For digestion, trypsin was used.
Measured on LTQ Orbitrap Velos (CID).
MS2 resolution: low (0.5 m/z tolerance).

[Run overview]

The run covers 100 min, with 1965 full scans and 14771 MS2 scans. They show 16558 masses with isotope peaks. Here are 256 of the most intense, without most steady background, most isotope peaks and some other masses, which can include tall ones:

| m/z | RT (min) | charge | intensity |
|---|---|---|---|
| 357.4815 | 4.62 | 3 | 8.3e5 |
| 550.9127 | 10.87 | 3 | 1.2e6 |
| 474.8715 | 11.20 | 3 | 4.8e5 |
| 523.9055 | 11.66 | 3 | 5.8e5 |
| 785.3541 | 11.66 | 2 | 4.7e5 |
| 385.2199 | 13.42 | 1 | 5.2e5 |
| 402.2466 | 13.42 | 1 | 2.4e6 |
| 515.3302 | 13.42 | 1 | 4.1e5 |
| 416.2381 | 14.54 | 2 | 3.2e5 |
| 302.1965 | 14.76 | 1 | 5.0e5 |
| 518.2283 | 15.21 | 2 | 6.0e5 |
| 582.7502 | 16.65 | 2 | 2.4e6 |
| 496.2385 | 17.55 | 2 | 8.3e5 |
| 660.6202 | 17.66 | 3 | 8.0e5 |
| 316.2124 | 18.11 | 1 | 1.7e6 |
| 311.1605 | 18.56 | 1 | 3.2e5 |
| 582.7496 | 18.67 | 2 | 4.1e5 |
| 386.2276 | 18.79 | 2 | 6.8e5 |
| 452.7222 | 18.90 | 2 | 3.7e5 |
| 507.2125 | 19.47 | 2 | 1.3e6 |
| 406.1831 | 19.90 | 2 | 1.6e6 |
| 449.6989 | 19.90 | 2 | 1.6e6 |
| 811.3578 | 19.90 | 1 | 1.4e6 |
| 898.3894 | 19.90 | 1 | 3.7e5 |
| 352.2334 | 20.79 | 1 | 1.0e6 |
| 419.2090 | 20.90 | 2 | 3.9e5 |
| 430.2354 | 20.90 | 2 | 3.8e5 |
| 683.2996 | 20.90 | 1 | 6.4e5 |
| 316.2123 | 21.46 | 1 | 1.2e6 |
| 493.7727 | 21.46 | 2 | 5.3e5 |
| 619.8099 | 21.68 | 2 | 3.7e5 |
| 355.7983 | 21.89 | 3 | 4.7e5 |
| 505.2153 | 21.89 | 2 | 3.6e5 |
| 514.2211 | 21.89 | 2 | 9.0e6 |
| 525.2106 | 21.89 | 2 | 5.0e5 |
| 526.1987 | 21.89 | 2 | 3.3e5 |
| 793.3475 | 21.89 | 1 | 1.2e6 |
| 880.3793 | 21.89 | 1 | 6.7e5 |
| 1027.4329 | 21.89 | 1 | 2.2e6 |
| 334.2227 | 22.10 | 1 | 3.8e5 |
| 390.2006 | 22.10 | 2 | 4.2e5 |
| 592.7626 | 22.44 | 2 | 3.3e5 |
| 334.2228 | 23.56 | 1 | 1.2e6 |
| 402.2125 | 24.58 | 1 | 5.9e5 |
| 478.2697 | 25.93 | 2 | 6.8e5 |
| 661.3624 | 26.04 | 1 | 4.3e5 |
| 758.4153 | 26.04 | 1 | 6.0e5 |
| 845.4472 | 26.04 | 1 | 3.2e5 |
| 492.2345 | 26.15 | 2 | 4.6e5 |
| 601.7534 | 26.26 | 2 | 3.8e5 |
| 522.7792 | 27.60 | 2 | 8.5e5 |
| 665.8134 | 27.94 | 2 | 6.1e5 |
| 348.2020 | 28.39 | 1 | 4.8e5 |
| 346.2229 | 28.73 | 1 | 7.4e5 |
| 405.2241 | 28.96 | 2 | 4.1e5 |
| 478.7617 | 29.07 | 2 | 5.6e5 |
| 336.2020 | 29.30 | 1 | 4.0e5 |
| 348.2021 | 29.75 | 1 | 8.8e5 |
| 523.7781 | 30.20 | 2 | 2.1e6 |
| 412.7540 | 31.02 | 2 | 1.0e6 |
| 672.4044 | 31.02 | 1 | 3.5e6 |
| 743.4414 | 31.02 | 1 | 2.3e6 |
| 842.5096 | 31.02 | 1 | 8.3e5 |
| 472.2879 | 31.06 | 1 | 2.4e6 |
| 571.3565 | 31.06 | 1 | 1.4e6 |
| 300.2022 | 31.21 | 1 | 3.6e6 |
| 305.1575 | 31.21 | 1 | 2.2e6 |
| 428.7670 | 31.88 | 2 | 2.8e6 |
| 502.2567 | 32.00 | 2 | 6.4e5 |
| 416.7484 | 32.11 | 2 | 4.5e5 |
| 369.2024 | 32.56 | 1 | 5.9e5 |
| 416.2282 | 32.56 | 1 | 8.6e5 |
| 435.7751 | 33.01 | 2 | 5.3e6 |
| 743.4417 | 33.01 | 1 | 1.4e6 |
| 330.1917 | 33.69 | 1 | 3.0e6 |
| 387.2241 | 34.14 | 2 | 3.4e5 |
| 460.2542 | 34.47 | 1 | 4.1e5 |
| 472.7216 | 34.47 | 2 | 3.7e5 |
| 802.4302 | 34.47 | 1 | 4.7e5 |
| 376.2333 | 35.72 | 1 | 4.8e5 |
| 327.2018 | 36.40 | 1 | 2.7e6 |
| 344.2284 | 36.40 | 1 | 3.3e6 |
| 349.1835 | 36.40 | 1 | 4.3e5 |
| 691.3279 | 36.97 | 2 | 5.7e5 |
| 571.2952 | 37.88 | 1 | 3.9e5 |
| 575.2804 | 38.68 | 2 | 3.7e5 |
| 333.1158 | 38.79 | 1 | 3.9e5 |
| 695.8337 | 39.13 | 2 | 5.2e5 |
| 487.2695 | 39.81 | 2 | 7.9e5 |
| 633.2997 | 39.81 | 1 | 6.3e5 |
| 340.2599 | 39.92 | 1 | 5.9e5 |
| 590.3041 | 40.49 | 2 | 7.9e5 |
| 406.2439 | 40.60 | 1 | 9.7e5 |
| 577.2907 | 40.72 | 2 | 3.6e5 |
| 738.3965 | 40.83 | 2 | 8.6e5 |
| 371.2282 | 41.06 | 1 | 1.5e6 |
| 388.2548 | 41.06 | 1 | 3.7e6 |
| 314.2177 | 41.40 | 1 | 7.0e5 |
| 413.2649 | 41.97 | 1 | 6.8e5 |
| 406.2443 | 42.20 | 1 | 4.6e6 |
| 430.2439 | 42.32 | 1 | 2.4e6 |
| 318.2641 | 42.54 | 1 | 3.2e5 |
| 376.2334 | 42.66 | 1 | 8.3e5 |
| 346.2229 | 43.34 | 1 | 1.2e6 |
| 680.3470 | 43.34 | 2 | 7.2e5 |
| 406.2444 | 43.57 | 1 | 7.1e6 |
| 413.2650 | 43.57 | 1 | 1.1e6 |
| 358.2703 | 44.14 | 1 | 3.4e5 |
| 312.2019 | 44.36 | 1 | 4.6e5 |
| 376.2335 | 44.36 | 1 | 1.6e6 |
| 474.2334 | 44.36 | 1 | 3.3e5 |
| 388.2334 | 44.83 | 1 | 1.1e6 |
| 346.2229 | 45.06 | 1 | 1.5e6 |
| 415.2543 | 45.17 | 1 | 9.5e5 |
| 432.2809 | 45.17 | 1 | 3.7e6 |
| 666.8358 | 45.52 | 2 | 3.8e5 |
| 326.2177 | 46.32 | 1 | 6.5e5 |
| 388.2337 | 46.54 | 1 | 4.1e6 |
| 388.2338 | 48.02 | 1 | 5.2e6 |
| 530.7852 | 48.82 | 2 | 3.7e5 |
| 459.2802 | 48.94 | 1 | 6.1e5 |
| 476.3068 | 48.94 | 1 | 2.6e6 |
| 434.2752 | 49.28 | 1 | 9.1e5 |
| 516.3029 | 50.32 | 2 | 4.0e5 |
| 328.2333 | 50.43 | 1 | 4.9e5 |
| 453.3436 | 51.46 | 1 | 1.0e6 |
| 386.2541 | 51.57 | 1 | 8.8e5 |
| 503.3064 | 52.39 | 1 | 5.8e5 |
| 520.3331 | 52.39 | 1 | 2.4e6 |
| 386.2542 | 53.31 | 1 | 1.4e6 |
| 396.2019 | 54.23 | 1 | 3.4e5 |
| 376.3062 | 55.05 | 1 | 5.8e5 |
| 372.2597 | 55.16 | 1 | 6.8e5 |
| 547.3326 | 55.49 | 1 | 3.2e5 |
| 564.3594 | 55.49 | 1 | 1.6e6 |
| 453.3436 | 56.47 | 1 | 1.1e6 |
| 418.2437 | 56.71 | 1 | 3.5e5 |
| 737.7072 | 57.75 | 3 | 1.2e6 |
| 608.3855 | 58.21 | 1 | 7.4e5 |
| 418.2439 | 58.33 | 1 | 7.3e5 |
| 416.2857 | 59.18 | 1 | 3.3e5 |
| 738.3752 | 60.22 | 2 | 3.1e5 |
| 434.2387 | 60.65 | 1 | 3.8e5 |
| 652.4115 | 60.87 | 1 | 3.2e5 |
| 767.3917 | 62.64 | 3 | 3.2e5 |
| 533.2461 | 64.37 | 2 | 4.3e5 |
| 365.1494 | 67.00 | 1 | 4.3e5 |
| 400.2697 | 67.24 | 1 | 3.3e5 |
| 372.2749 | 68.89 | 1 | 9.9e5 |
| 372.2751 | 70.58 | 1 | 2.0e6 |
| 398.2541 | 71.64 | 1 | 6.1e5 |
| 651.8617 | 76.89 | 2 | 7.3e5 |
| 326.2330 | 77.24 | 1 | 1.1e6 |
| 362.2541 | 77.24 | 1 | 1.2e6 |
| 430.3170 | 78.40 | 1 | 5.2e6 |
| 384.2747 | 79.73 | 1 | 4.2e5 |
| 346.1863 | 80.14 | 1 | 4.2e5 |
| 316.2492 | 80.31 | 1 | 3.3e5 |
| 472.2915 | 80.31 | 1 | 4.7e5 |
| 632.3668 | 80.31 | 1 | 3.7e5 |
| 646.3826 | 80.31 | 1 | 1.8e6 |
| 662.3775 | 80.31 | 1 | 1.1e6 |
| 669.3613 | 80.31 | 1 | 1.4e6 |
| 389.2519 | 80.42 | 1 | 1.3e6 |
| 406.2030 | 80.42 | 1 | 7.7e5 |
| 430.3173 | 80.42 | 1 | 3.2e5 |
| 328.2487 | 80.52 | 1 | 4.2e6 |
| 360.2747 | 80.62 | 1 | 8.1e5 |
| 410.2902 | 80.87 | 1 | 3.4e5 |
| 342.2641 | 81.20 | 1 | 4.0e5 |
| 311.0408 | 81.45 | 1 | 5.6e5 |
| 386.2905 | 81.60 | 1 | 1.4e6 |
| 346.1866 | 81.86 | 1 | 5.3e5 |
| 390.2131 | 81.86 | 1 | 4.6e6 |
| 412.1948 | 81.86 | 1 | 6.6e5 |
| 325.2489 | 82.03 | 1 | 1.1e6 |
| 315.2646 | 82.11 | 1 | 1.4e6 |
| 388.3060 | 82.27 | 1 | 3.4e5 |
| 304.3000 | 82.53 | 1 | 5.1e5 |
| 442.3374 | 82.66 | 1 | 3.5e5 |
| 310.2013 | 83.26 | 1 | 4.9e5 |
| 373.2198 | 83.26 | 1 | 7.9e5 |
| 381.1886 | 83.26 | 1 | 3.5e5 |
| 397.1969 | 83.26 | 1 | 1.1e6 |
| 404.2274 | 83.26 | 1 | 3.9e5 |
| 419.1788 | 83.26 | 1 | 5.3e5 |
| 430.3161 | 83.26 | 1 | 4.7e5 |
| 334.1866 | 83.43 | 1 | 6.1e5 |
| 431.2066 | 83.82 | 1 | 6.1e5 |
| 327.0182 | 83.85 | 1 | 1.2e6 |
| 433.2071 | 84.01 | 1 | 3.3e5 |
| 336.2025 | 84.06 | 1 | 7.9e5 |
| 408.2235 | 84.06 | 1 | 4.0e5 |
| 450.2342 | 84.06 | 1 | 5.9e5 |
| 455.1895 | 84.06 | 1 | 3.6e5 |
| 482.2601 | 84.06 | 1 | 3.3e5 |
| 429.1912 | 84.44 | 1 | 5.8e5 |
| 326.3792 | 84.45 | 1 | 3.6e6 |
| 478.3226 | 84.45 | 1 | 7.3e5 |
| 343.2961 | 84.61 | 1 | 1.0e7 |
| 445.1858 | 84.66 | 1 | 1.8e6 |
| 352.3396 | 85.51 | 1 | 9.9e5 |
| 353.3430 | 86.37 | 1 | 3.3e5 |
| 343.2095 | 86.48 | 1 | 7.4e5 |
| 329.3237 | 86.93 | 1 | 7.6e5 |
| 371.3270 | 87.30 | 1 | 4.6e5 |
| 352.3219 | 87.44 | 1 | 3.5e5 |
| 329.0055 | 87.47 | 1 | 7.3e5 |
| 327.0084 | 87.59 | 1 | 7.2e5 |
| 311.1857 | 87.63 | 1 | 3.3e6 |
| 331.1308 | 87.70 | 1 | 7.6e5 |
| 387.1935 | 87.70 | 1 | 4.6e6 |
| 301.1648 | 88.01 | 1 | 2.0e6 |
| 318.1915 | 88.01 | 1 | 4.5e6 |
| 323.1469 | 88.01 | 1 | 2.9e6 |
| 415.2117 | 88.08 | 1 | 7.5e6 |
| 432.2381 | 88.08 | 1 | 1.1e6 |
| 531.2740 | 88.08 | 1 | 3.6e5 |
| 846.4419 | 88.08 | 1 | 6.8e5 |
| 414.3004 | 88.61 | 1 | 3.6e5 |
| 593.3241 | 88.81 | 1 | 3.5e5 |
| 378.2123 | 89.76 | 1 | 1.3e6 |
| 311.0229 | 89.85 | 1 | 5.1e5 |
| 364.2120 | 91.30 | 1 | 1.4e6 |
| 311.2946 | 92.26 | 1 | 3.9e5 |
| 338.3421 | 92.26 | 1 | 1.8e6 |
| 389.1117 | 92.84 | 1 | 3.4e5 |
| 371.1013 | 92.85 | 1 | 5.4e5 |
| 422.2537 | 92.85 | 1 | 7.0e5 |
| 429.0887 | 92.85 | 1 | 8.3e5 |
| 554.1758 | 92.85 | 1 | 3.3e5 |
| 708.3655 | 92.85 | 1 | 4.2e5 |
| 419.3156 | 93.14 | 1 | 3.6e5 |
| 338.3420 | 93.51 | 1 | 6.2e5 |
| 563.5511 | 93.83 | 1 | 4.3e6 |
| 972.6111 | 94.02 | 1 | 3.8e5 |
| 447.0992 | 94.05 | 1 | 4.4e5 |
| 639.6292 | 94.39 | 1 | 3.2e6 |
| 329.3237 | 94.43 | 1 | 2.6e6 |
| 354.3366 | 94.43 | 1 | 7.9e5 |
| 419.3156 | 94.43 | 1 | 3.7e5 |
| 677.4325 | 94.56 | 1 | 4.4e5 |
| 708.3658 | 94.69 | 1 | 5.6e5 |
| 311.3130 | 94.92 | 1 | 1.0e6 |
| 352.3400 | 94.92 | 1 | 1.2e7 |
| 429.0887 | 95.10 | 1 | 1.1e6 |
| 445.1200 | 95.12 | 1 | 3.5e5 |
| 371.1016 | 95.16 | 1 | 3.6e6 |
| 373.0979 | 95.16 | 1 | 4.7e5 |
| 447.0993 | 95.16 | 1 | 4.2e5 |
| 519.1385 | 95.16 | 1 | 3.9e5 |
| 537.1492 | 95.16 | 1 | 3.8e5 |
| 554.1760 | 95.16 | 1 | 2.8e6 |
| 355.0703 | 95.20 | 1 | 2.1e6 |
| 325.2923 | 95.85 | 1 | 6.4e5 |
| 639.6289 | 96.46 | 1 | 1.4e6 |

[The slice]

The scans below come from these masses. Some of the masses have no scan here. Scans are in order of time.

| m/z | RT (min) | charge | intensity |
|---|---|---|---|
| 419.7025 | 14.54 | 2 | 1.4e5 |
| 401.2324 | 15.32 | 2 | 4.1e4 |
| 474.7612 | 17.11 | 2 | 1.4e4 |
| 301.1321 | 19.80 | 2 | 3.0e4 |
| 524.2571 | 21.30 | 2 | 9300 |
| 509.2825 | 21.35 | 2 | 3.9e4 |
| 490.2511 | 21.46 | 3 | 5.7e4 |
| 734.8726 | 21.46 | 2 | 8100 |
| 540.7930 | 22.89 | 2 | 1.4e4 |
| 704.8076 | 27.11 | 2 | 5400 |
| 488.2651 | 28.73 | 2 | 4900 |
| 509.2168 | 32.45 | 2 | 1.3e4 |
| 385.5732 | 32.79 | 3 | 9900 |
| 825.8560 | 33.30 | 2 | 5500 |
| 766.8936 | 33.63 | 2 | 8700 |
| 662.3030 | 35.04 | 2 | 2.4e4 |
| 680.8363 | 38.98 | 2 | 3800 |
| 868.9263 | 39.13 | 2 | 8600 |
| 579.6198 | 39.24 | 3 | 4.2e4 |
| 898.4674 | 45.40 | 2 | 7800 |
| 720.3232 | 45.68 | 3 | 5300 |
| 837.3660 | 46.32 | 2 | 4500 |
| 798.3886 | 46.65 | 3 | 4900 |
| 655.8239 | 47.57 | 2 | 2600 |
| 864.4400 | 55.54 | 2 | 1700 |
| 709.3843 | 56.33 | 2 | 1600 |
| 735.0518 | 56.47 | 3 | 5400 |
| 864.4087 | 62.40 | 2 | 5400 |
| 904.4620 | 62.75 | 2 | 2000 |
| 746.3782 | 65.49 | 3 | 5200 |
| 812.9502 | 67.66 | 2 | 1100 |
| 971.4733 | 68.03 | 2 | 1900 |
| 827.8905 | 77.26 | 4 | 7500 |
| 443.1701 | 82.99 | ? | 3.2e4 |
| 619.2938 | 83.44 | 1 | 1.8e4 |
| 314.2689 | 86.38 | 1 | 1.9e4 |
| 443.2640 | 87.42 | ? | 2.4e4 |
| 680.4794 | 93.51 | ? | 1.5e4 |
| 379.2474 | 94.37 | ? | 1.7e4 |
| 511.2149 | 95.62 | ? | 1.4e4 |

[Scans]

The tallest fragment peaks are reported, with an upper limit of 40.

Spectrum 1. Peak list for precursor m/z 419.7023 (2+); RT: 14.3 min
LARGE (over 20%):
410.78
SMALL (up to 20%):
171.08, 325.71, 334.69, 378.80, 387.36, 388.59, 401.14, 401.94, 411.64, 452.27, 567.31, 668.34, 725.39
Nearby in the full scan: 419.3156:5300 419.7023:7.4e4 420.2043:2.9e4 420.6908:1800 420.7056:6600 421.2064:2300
Fragment ions:
452.27  y(4)
567.31  y(5) +D
668.34  y(6) +T
334.69  y(6)++
725.39  y(7) +G
387.36  b(4)
325.71  y(6)-H2O++
410.78  precursor-H2O++
Best hit: LGTDGM[+15.9949]TK, probability 90%

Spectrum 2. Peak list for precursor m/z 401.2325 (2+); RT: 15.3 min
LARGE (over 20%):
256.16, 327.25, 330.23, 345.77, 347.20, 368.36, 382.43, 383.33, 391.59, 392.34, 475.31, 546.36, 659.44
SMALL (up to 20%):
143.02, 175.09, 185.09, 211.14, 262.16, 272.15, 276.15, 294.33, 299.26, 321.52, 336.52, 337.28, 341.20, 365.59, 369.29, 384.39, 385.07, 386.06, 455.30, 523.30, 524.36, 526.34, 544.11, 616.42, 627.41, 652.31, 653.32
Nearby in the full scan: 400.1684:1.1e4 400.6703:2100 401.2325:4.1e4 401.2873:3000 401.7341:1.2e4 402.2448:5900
Fragment ions:
175.09  y(1) +R
276.15  y(2) +T
347.20  y(3) +A
475.31  y(4) +Q
546.36  y(5) +A
659.44  y(6) +L
143.02  b(2) +AA
256.16  b(3) +L
327.25  b(4) +A
455.30  b(5) +Q
526.34  b(6) +A
627.41  b(7) +T
299.26  a(4)
330.23  y(6)++ or y(3)-NH3
392.34  precursor-H2O++
Best hit: AALAQATR, probability 99%

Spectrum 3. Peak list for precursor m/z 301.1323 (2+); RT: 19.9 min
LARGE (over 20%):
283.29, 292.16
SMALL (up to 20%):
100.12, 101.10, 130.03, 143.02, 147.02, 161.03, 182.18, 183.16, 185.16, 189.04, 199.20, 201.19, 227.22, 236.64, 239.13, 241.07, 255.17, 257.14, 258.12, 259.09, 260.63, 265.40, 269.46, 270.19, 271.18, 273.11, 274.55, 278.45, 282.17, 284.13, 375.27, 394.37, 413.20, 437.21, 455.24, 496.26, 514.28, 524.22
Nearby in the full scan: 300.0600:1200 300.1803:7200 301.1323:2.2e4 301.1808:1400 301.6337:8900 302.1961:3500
Fragment ions: none
Best hit: unidentified

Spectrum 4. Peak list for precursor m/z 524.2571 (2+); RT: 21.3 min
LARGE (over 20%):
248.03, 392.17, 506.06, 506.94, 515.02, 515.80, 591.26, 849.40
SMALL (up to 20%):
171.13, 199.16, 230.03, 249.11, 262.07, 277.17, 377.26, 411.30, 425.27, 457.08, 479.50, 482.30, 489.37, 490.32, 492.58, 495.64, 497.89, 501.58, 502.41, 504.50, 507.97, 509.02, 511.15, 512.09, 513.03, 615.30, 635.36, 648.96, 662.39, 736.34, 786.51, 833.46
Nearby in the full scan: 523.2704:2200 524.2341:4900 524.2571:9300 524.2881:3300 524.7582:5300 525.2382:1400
Fragment ions:
262.07  y(2) +SR
377.26  y(3) +D
490.32  y(4) +I
591.26  y(5) +T
662.39  y(6) +A
833.46  y(8) +GN
786.51  b(8)
515.02  precursor-H2O++
Best hit: VDGNATIDSR, probability 99%

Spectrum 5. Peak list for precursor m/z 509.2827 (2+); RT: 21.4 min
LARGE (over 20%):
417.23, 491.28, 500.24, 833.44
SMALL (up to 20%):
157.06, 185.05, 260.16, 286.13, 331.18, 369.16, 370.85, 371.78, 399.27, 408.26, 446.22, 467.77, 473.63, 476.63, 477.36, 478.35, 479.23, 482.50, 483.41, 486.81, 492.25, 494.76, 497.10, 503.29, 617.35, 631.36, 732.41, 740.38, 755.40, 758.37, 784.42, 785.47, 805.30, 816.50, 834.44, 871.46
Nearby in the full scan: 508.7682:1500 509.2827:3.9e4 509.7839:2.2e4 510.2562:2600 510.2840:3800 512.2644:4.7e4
Fragment ions:
260.16  y(2) +IK
446.22  y(4) +GE
503.29  y(5) +G
631.36  y(6) +Q
732.41  y(7) +T
833.44  y(8) +T
417.23  y(8)++
185.05  b(2) +AI
286.13  b(3) +T
758.37  b(8)
871.46  b(9) +I
408.26  y(8)-H2O++
369.16  b(4)-H2O
740.38  b(8)-H2O
157.06  a(2)
500.24  precursor-H2O++
834.44  y(8) isotope
Best hit: AITTQGGEIK, probability 99%

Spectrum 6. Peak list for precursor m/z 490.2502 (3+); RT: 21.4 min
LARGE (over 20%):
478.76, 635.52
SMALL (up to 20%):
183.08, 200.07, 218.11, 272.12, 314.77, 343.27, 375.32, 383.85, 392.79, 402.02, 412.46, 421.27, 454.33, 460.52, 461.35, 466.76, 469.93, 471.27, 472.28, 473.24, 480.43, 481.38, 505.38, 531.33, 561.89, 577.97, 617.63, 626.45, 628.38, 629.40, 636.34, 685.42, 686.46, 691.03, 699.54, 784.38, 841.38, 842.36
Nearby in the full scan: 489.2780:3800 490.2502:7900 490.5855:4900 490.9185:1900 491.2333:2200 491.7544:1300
Fragment ions:
218.11  y(2) +AK
531.33  y(5) +ALE
628.38  y(6) +P
314.77  y(6)++
685.42  y(7) +G
343.27  y(7)++
577.97  y(11)++
635.52  y(12)++ +D
699.54  y(13)++ +Q
200.07  b(2) +AQ
471.27  b(4) +DR
784.38  b(7) +PSE
392.79  b(7)++
841.38  b(8) +G
421.27  b(8)++
561.89  b(11)++ +PAL
691.03  y(13)-NH3++
183.08  b(2)-NH3
626.45  b(12)++ or y(12)-H2O++
629.40  y(6) isotope
686.46  y(7) isotope
842.36  b(8) isotope
Best hit: AQDRPSEGPALEAK, probability 99%

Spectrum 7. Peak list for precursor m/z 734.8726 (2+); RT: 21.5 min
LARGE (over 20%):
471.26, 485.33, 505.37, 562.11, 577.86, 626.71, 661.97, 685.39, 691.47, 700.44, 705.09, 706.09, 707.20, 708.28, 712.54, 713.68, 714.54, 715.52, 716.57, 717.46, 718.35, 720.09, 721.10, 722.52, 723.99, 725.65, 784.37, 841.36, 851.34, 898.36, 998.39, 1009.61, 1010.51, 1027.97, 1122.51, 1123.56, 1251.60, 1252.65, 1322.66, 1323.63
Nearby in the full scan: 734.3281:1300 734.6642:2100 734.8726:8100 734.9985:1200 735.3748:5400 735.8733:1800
Same neutral mass as scan 6, in a different charge state and at about the same time. Recurring here: that scan's b(4), b(7), b(8), y(7) and y(11)++.
Fragment ions:
685.39  y(7)
998.39  y(10) +PSE
577.86  y(11)++ +R
471.26  b(4)
784.37  b(7) +PSE
841.36  b(8) +G
1009.61  b(10) +PA
505.37  b(10)++
1122.51  b(11) +L
1251.60  b(12) +E
1322.66  b(13) +A
661.97  b(13)++
725.65  precursor-H2O++
1010.51  b(10) isotope
1123.56  b(11) isotope
1252.65  b(12) isotope
1323.63  b(13) isotope
Best hit: AQDRPSEGPALEAK, probability 99%

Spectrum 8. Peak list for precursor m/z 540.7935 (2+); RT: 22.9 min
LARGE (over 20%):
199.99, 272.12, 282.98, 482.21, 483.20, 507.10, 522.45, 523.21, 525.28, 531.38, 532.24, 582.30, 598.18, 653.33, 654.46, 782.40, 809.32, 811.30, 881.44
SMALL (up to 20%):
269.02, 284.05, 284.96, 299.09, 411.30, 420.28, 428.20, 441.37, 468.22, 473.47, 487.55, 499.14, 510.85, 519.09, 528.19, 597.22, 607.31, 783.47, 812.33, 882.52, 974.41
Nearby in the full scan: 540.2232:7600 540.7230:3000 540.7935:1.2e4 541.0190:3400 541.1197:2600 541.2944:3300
Fragment ions:
272.12  y(2) +PR
468.22  y(4) +PV
525.28  y(5) +G
582.30  y(6) +G
653.33  y(7) +A
782.40  y(8) +E
881.44  y(9) +V
441.37  y(9)++
199.99  b(2) +AQ
299.09  b(3) +V
428.20  b(4) +E
499.14  b(5) +A
809.32  b(9)
482.21  b(5)-NH3
528.19  a(6)
531.38  precursor-H2O++
783.47  y(8) isotope
882.52  y(9) isotope
Best hit: AQVEAGGPVPR, probability 99%

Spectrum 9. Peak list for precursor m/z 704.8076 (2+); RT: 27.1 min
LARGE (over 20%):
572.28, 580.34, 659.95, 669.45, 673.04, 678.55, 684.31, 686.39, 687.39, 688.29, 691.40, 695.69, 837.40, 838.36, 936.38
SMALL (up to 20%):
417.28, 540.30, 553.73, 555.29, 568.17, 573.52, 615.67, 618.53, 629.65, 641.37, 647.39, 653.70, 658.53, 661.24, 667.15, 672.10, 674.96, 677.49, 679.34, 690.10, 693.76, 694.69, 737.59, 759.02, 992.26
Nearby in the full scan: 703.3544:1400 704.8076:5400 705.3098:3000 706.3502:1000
Fragment ions:
417.28  y(3) +QNR
580.34  y(4) +Y
837.40  y(6) +EQ
936.38  y(7) +V
647.39  y(10)++ +ENN
572.28  b(5)
992.26  b(8) +EQY
555.29  b(5)-NH3
684.31  b(6)-NH3
695.69  precursor-H2O++
838.36  y(6) isotope
Best hit: DENNVEQYQNR, probability 99%

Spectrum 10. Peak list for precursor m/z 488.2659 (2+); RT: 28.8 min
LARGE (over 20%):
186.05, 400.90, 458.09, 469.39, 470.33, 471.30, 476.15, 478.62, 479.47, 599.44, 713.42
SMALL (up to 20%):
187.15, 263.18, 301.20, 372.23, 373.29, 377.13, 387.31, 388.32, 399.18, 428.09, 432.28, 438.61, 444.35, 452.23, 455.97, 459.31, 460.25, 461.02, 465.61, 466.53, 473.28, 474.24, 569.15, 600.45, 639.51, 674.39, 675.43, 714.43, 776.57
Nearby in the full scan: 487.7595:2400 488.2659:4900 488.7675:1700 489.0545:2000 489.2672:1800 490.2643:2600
Fragment ions: none
Best hit: unidentified

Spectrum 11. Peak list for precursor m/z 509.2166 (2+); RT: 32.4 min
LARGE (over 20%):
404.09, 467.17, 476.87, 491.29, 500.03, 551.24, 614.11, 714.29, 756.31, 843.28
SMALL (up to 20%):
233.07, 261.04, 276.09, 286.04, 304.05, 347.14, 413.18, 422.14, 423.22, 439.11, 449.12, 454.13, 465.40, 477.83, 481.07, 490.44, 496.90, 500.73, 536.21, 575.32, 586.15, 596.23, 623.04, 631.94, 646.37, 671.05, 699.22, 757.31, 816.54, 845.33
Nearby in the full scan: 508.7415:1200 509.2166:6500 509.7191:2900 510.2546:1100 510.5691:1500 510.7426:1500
Fragment ions:
347.14  y(3) +N[+0.9840]GR
404.09  y(4) +G
551.24  y(5) +F
714.29  y(6) +Y
422.14  y(7)++ +E
304.05  b(3) +SSE
467.17  b(4) +Y
614.11  b(5) +F
413.18  y(7)-H2O++
286.04  b(3)-H2O
449.12  b(4)-H2O
596.23  b(5)-H2O
439.11  a(4)
586.15  a(5)
843.28  b(8) or y(7)
500.03  precursor-H2O++
Best hit: SSEYFGN[+0.9840]GR, probability 75%

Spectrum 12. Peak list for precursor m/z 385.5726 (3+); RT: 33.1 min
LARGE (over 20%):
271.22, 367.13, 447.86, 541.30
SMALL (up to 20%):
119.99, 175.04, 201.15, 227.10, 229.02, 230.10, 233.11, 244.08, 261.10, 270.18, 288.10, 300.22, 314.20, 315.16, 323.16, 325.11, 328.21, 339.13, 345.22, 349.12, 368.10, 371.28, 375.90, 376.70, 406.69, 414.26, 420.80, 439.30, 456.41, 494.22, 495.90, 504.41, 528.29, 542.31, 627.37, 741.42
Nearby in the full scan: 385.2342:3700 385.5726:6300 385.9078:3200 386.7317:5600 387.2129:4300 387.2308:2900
Fragment ions:
244.08  y(2) +PK
315.16  y(3) +A
414.26  y(4) +V
528.29  y(5) +N
447.86  y(8)++ +RPI
504.41  y(9)++ +L
261.10  b(2) +FL
627.37  b(5) +RPI
314.20  b(5)++
741.42  b(6) +N
371.28  b(6)++
420.80  b(7)++ +V
456.41  b(8)++ +A
227.10  y(2)-NH3
233.11  a(2)
Best hit: FLRPINVAPK, probability 99%

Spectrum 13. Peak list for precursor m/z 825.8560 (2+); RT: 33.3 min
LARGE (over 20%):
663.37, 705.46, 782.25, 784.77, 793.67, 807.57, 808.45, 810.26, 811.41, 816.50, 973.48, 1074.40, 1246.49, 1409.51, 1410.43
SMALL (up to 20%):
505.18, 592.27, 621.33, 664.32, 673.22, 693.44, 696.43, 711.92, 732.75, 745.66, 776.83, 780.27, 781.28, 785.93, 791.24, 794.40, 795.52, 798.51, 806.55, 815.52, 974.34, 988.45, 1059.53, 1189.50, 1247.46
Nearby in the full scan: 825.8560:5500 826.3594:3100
Fragment ions:
505.18  y(4)
592.27  y(5) +S
663.37  y(6) +A
810.26  y(7) +M[+15.9949]
973.48  y(8) +Y
1074.40  y(9) +T
1189.50  y(10) +D
1246.49  y(11) +G
1409.51  y(12) +Y
705.46  y(12)++
988.45  b(8)
1059.53  b(9) +A
696.43  y(12)-H2O++
974.34  y(8) isotope
1247.46  y(11) isotope
1410.43  y(12) isotope
Best hit: LQYGDTYM[+15.9949]ASQSDR, probability 99%

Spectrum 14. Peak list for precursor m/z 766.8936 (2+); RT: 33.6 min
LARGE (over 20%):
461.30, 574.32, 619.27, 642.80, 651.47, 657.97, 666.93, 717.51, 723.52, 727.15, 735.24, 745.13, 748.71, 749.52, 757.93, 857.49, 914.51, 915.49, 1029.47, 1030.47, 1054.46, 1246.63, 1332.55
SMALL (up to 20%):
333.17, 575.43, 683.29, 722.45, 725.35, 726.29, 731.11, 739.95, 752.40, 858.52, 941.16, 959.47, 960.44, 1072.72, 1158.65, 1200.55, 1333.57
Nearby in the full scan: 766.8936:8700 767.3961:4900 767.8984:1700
Fragment ions:
333.17  y(3) +SVK
461.30  y(5) +GA
574.32  y(6) +I
857.49  y(9) +SPV
914.51  y(10) +G
1029.47  y(11) +D
1158.65  y(12) +E
1332.55  y(14) +SS
666.93  y(14)++
717.51  y(15)++ +T
619.27  b(6)
959.47  b(10)
1200.55  b(13) +IGA
752.40  y(8)-H2O
657.97  y(14)-H2O++
1054.46  b(11)-H2O
757.93  precursor-H2O++
575.43  y(6) isotope
858.52  y(9) isotope
915.49  y(10) isotope
1030.47  y(11) isotope
1333.57  y(14) isotope
Best hit: VTSSEDGSPVIGASVK, probability 99%

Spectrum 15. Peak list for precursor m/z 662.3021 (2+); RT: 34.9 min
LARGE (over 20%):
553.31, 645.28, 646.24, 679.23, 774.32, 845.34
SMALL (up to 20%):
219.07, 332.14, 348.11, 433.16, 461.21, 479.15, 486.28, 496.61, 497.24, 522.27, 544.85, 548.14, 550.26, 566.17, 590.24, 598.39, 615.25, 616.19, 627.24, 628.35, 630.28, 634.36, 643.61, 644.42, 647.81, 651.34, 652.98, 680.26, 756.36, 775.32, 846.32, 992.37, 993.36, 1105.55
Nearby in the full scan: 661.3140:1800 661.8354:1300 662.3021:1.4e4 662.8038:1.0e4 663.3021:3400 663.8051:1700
Fragment ions:
433.16  y(4)
548.14  y(5) +D
645.28  y(6) +P
774.32  y(7) +E
845.34  y(8) +A
992.37  y(9) +M[+15.9949]
496.61  y(9)++
1105.55  y(10) +I
553.31  y(10)++
219.07  b(2) +AF
332.14  b(3) +I
479.15  b(4) +M[+15.9949]
550.26  b(5) +A
679.23  b(6) +E
627.24  y(6)-H2O
756.36  y(7)-H2O
461.21  b(4)-H2O
522.27  a(5)
651.34  a(6)
652.98  precursor-H2O++
646.24  y(6) isotope
680.26  b(6) isotope
775.32  y(7) isotope
846.32  y(8) isotope
993.36  y(9) isotope
Best hit: AFIM[+15.9949]AEPDGSNR, probability 99%

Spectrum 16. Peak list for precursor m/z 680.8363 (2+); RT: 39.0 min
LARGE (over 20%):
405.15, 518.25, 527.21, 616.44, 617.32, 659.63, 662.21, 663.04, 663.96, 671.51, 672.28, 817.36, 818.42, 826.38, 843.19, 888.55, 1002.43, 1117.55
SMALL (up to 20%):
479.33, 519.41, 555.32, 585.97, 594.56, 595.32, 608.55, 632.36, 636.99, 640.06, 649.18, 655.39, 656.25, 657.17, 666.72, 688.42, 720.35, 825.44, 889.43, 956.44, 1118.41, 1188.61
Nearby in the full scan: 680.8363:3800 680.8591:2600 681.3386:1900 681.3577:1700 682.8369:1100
Fragment ions:
405.15  y(4)
518.25  y(5) +I
617.32  y(6) +V
688.42  y(7) +A
817.36  y(8) +E
888.55  y(9) +A
1002.43  y(10) +N
1117.55  y(11) +D
1188.61  y(12) +A
843.19  b(9)
956.44  b(10) +I
527.21  b(6)-NH3
826.38  b(9)-NH3
671.51  precursor-H2O++
519.41  y(5) isotope
818.42  y(8) isotope
889.43  y(9) isotope
1118.41  y(11) isotope
Best hit: TAADNAEAVINSGK, probability 99%

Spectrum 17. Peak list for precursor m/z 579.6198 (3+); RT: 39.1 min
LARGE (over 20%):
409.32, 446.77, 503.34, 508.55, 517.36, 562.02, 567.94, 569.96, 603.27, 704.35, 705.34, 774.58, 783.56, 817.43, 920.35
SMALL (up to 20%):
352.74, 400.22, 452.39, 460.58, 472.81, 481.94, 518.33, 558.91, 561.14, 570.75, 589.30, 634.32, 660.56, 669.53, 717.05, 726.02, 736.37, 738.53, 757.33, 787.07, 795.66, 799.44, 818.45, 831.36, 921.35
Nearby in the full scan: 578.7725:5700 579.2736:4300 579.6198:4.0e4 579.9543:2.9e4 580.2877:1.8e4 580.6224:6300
Fragment ions:
603.27  y(5)
704.35  y(6) +T
352.74  y(6)++
817.43  y(7) +L
409.32  y(7)++
669.53  y(11)++
446.77  y(11)+++
726.02  y(12)++ +I
783.56  y(13)++ +D
757.33  b(7)
920.35  b(8) +Y
517.36  b(9)++ +L
567.94  b(10)++ +T
738.53  b(13)++ +NNI
558.91  b(10)-H2O++
400.22  b(4) or y(7)-H2O++
705.34  y(6) isotope
818.45  y(7) isotope
921.35  b(8) isotope
Best hit: GNDIKNDYLTNNIDK, probability 99%

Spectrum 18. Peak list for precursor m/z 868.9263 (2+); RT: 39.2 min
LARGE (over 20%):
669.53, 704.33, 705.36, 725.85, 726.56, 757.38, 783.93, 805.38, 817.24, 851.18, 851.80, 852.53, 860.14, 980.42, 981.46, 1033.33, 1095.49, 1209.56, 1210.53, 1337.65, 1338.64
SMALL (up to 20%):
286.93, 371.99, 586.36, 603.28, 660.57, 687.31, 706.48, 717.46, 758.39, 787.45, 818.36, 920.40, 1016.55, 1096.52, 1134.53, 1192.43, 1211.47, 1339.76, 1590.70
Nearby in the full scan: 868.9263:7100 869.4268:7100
The same neutral mass as scan 17, in a different charge state and at about the same time. Shared peaks include that scan's b(7), b(8), y(5), y(6), y(7), y(11)++ and y(12)++.
Fragment ions:
603.28  y(5)
704.33  y(6) +T
817.24  y(7) +L
980.42  y(8) +Y
1095.49  y(9) +D
1209.56  y(10) +N
1337.65  y(11) +K
669.53  y(11)++
725.85  y(12)++ +I
286.93  b(3) +GND
757.38  b(7)
920.40  b(8) +Y
1033.33  b(9) +L
1134.53  b(10) +T
1590.70  b(14)
687.31  y(6)-NH3
1192.43  y(10)-NH3
860.14  precursor-H2O++
705.36  y(6) isotope
758.39  b(7) isotope
818.36  y(7) isotope
981.46  y(8) isotope
1096.52  y(9) isotope
1210.53  y(10) isotope
1338.64  y(11) isotope
Best hit: GNDIKNDYLTNNIDK, probability 99%

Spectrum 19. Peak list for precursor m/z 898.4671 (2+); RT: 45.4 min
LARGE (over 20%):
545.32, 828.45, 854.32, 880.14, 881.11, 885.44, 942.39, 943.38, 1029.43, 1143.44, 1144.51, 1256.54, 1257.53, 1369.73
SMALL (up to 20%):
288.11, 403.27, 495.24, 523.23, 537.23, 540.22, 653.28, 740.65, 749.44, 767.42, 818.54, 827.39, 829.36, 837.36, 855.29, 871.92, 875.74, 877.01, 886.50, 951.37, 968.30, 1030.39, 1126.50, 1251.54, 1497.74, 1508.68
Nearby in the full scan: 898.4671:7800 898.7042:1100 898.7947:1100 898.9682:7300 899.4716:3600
Fragment ions:
288.11  y(2) +IR
403.27  y(3) +D
545.32  y(5) +AA
828.45  y(8) +PGE
885.44  y(9) +G
942.39  y(10) +G
1029.43  y(11) +S
1143.44  y(12) +N
1256.54  y(13) +I
1369.73  y(14) +I
1497.74  y(15) +Q
827.39  y(17)++ +GV
540.22  b(6)
653.28  b(7) +I
767.42  b(8) +N
854.32  b(9) +S
968.30  b(11) +GG
1251.54  b(14) +PGE
1508.68  b(17) +AAD
1126.50  y(12)-NH3
818.54  y(17)-H2O++
523.23  b(6)-NH3
837.36  b(9)-NH3
951.37  b(11)-NH3
749.44  b(8)-H2O or y(15)++
829.36  y(8) isotope
855.29  b(9) isotope
886.50  y(9) isotope
943.38  y(10) isotope
1030.39  y(11) isotope
1144.51  y(12) isotope
1257.53  y(13) isotope
Best hit: AAGVQIINSGGPGEAADIR, probability 99%

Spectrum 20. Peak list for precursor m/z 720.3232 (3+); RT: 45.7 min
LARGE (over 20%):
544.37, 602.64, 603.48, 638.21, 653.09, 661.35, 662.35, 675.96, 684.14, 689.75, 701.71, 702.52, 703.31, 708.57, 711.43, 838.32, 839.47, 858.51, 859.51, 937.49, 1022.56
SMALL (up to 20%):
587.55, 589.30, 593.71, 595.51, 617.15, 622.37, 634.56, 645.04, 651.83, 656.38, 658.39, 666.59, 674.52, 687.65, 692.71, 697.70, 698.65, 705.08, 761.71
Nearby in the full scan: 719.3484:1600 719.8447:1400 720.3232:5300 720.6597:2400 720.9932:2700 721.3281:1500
Fragment ions:
638.21  y(5)
838.32  y(7) +LS
937.49  y(8) +V
661.35  b(12)++
602.64  b(11)-H2O++
839.47  y(7) isotope
Best hit: EM[+15.9949]QSQISDTSVVLSM[+15.9949]DNSR, probability 60%

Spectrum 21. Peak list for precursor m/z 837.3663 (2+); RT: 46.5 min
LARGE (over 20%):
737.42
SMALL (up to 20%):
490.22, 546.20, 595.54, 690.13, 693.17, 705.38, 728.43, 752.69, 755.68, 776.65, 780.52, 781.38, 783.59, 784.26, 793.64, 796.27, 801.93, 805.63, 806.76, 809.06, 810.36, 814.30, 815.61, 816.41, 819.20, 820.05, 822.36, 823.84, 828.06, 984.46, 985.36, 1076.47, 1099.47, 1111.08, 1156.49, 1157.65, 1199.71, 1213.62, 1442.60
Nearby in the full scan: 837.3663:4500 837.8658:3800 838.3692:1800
Fragment ions:
546.20  y(6)
693.17  y(7) +F
780.52  y(8) +S
984.46  y(10) +GM[+15.9949]
1099.47  y(11) +N[+0.9840]
1156.49  y(12) +G
1213.62  y(13) +G
737.42  y(15)++ +PY
1199.71  b(12)
1442.60  b(15) +GAD
728.43  y(15)-H2O++
490.22  a(5)
781.38  y(8) isotope
985.36  y(10) isotope
Best hit: LSPYGGN[+0.9840]GM[+15.9949]SFAGADGR, probability 95%

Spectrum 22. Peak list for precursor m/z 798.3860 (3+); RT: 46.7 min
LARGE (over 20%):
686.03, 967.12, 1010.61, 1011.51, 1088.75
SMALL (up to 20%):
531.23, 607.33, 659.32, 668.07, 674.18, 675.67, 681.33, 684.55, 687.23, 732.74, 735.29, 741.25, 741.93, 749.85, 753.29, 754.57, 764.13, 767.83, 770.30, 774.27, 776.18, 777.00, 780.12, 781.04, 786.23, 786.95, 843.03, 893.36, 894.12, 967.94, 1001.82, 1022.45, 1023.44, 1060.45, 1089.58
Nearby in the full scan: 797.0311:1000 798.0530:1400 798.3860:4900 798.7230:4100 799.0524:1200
Fragment ions:
531.23  y(5)
659.32  y(6) +Q
686.03  y(14)++
749.85  y(15)++ +Q
843.03  y(16)++ +W
893.36  y(17)++ +T
1060.45  y(20)++ +VSF
1088.75  y(21)++ +G
607.33  b(6)
1022.45  b(9) +TWQ
967.12  y(18)++ or b(19)++
1010.61  y(19)++ or b(20)++
Best hit: SEGVSFTWQPSGGKDAVQASPTR isolated at M+1, probability 90%

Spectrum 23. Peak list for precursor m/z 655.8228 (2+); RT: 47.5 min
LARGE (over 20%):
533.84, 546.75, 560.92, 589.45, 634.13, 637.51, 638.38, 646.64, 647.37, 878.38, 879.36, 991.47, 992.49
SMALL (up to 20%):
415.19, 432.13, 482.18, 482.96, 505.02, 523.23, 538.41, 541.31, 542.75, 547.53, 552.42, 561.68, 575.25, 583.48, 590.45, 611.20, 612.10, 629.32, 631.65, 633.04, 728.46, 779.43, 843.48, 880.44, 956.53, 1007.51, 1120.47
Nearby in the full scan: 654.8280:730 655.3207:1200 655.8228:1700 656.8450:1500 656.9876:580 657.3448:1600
Fragment ions:
432.13  y(4)
505.02  y(9)++
415.19  b(4)
779.43  b(7) +SYN
878.38  b(8) +V
991.47  b(9) +I
646.64  precursor-H2O++
879.36  b(8) isotope
992.49  b(9) isotope
Best hit: DEGISYNVISGR isolated at M+1, probability 35%

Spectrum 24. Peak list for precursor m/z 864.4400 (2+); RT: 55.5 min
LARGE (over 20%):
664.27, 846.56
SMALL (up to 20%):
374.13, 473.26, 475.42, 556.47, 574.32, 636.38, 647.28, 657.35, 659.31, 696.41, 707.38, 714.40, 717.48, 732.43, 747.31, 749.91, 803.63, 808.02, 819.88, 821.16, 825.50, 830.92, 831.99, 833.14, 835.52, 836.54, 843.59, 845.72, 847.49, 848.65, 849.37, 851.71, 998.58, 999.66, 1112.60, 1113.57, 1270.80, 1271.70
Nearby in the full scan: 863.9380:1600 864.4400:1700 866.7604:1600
Fragment ions:
374.13  y(3) +LNK
473.26  y(4) +V
636.38  y(5) +Y
707.38  y(6) +A
835.52  y(7) +Q
998.58  y(8) +Y
1112.60  y(9) +N
1270.80  y(11) +GT
749.91  y(13)++ +VE
999.66  y(8) isotope
1271.70  y(11) isotope
Best hit: LDVEGTNYQAYVLNK isolated at M+1, probability 90%

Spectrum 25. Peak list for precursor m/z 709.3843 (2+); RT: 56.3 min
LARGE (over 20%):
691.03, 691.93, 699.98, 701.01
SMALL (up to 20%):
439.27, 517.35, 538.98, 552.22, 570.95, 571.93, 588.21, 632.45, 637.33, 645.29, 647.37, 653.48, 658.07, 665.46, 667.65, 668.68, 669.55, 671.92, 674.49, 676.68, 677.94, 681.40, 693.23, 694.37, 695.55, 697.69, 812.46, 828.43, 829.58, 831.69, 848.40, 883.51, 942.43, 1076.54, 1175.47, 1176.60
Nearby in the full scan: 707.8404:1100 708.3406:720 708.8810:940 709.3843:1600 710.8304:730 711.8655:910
Fragment ions:
517.35  y(4)
588.21  y(5) +A
848.40  y(7) +M[+15.9949]L
1076.54  y(9) +DL
538.98  y(9)++
1175.47  y(10) +V
645.29  y(11)++ +I
439.27  b(4)-NH3
552.22  b(5)-NH3
812.46  b(7)-NH3
883.51  b(8)-NH3
699.98  precursor-H2O++
1176.60  y(10) isotope
Best hit: QIVDLM[+15.9949]LAEVNR isolated at M+1, probability 90%

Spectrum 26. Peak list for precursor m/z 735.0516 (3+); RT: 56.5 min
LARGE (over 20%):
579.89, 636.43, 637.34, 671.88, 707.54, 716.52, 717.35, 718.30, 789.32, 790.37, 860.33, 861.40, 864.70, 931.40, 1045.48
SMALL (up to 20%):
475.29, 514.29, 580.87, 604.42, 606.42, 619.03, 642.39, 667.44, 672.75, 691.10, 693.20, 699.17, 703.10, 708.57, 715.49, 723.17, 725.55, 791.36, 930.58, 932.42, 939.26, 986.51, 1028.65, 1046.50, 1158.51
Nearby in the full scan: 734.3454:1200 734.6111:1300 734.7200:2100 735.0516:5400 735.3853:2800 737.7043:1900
Fragment ions:
514.29  y(4)
789.32  y(6) +QF
636.43  y(11)++
671.88  y(12)++ +A
707.54  y(13)++ +A
931.40  y(17)++
1028.65  y(8)-H2O or y(19)-H2O++
Best hit: EVNGFKDAAAPGRTQFNKPR, probability 80%

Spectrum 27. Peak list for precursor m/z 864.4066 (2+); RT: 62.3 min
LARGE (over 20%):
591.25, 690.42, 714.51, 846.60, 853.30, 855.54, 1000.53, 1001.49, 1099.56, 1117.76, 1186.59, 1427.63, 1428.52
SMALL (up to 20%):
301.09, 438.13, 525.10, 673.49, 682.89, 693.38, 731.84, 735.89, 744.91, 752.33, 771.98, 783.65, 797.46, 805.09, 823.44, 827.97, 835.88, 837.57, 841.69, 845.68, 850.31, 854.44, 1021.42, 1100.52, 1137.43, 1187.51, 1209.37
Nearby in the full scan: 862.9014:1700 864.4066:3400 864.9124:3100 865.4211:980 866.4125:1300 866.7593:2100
Fragment ions:
591.25  y(5)
690.42  y(6) +V
853.30  y(7) +Y
1000.53  y(8) +F
1099.56  y(9) +V
1186.59  y(10) +S
1427.63  y(13) +PGS
714.51  y(13)++
771.98  y(14)++ +D
301.09  b(3) +QGD
1137.43  b(11)
438.13  b(5)-NH3
525.10  b(6)-NH3
1021.42  b(10)-NH3
855.54  precursor-H2O++
854.44  y(7) isotope
1001.49  y(8) isotope
1187.51  y(10) isotope
1428.52  y(13) isotope
Best hit: QGDPGSSVFYVSLEDK, probability 99%

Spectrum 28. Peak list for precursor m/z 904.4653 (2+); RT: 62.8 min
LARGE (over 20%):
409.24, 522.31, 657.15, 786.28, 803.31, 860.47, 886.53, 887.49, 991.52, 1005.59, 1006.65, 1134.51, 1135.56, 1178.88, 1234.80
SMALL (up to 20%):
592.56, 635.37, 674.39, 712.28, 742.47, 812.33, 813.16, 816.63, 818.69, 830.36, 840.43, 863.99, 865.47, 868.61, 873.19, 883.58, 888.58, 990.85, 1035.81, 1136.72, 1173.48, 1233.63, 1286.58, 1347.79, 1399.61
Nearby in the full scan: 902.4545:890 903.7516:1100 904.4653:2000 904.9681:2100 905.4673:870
Fragment ions:
409.24  y(3) +FSR
522.31  y(4) +I
635.37  y(5) +L
1005.59  y(9)
1134.51  y(10) +E
1233.63  y(11) +V
1347.79  y(12) +N
812.33  y(14)++ +M[+15.9949]E
803.31  b(7)
1173.48  b(11)
1286.58  b(12) +L
1399.61  b(13) +I
657.15  b(6)-NH3
786.28  b(7)-NH3
674.39  b(6) or y(12)++
1006.65  y(9) isotope
1135.56  y(10) isotope
Best hit: LAM[+15.9949]ENVETPTALIFSR, probability 99%

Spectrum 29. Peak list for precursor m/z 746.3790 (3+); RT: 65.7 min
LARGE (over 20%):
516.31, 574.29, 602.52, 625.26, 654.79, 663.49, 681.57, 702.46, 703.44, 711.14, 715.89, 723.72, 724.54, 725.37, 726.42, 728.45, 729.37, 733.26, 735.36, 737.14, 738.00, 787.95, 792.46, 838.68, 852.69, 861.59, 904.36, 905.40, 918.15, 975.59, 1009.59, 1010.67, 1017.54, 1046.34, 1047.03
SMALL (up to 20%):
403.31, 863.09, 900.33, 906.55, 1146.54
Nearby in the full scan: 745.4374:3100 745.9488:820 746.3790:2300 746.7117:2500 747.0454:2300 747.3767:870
Fragment ions: none
Best hit: no peptide assigned

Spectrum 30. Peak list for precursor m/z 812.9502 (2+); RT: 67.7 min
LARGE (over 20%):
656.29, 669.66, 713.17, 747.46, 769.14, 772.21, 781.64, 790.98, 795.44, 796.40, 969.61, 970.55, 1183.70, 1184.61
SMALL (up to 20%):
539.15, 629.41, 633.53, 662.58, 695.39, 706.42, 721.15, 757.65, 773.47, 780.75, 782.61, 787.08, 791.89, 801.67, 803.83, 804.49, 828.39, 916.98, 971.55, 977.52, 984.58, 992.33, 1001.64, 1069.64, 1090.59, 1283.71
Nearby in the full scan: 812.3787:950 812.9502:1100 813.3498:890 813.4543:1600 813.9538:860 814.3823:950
Fragment ions: none
Best hit: no peptide assigned

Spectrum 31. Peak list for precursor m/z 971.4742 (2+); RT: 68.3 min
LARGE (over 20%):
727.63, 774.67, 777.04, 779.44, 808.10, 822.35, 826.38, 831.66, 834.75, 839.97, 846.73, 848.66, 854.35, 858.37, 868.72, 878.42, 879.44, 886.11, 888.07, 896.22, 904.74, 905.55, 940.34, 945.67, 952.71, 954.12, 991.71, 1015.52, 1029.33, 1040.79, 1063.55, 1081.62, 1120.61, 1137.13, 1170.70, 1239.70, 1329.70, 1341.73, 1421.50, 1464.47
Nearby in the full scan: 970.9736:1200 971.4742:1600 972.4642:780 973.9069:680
Fragment ions: none
Best hit: no reliable match

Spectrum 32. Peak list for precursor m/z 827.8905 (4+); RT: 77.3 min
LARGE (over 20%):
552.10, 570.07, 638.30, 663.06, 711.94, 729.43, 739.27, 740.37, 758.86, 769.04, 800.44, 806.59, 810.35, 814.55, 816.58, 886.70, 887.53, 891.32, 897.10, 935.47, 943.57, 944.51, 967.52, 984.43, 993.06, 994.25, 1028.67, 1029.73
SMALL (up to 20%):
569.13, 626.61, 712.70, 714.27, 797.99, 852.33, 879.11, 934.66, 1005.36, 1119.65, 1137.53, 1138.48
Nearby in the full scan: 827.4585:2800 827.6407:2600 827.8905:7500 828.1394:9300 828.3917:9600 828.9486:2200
Fragment ions:
739.27  y(6)
852.33  y(7) +I
1137.53  y(10) +PST
711.94  y(13)++ +VAD
897.10  y(16)++ +QEL
886.70  b(14)++
943.57  b(15)++ +L
993.06  b(16)++ +V
1028.67  b(17)++ +A
935.47  y(8)-H2O
638.30  y(5) or b(5)
740.37  y(6) isotope
1138.48  y(10) isotope
Best hit: FLLYTNENQDNYQELVADPSTITDSNFR isolated at M+1, probability 85%

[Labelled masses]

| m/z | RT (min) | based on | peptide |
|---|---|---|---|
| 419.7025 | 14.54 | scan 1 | LGTDGM[+15.9949]TK |
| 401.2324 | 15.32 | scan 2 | AALAQATR |
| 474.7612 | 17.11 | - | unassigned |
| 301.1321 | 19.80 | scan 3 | unassigned |
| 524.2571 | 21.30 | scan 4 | VDGNATIDSR |
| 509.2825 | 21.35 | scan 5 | AITTQGGEIK |
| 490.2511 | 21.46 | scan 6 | AQDRPSEGPALEAK |
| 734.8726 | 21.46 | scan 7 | AQDRPSEGPALEAK |
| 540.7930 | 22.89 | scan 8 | AQVEAGGPVPR |
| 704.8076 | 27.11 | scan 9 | DENNVEQYQNR |
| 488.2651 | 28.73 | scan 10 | unassigned |
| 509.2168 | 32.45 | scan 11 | SSEYFGN[+0.9840]GR (uncertain) |
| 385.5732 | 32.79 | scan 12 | FLRPINVAPK |
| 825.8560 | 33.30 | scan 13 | LQYGDTYM[+15.9949]ASQSDR |
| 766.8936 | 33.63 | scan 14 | VTSSEDGSPVIGASVK |
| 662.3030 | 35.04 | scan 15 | AFIM[+15.9949]AEPDGSNR |
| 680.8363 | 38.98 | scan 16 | TAADNAEAVINSGK |
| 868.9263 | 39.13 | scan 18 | GNDIKNDYLTNNIDK |
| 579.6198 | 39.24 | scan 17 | GNDIKNDYLTNNIDK |
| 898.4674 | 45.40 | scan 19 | AAGVQIINSGGPGEAADIR |
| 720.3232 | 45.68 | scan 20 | EM[+15.9949]QSQISDTSVVLSM[+15.9949]DNSR (uncertain) |
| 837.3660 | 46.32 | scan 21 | LSPYGGN[+0.9840]GM[+15.9949]SFAGADGR |
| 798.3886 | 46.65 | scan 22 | SEGVSFTWQPSGGKDAVQASPTR isolated at M+1 |
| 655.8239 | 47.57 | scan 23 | DEGISYNVISGR isolated at M+1 (only a guess) |
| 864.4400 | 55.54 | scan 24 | LDVEGTNYQAYVLNK isolated at M+1 |
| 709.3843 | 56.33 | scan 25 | QIVDLM[+15.9949]LAEVNR isolated at M+1 |
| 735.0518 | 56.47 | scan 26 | EVNGFKDAAAPGRTQFNKPR (uncertain) |
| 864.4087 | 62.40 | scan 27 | QGDPGSSVFYVSLEDK |
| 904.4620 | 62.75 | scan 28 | LAM[+15.9949]ENVETPTALIFSR |
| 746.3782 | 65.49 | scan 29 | unassigned |
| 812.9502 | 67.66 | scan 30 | unassigned |
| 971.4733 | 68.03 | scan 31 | unassigned |
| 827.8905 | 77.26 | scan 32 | FLLYTNENQDNYQELVADPSTITDSNFR isolated at M+1 |
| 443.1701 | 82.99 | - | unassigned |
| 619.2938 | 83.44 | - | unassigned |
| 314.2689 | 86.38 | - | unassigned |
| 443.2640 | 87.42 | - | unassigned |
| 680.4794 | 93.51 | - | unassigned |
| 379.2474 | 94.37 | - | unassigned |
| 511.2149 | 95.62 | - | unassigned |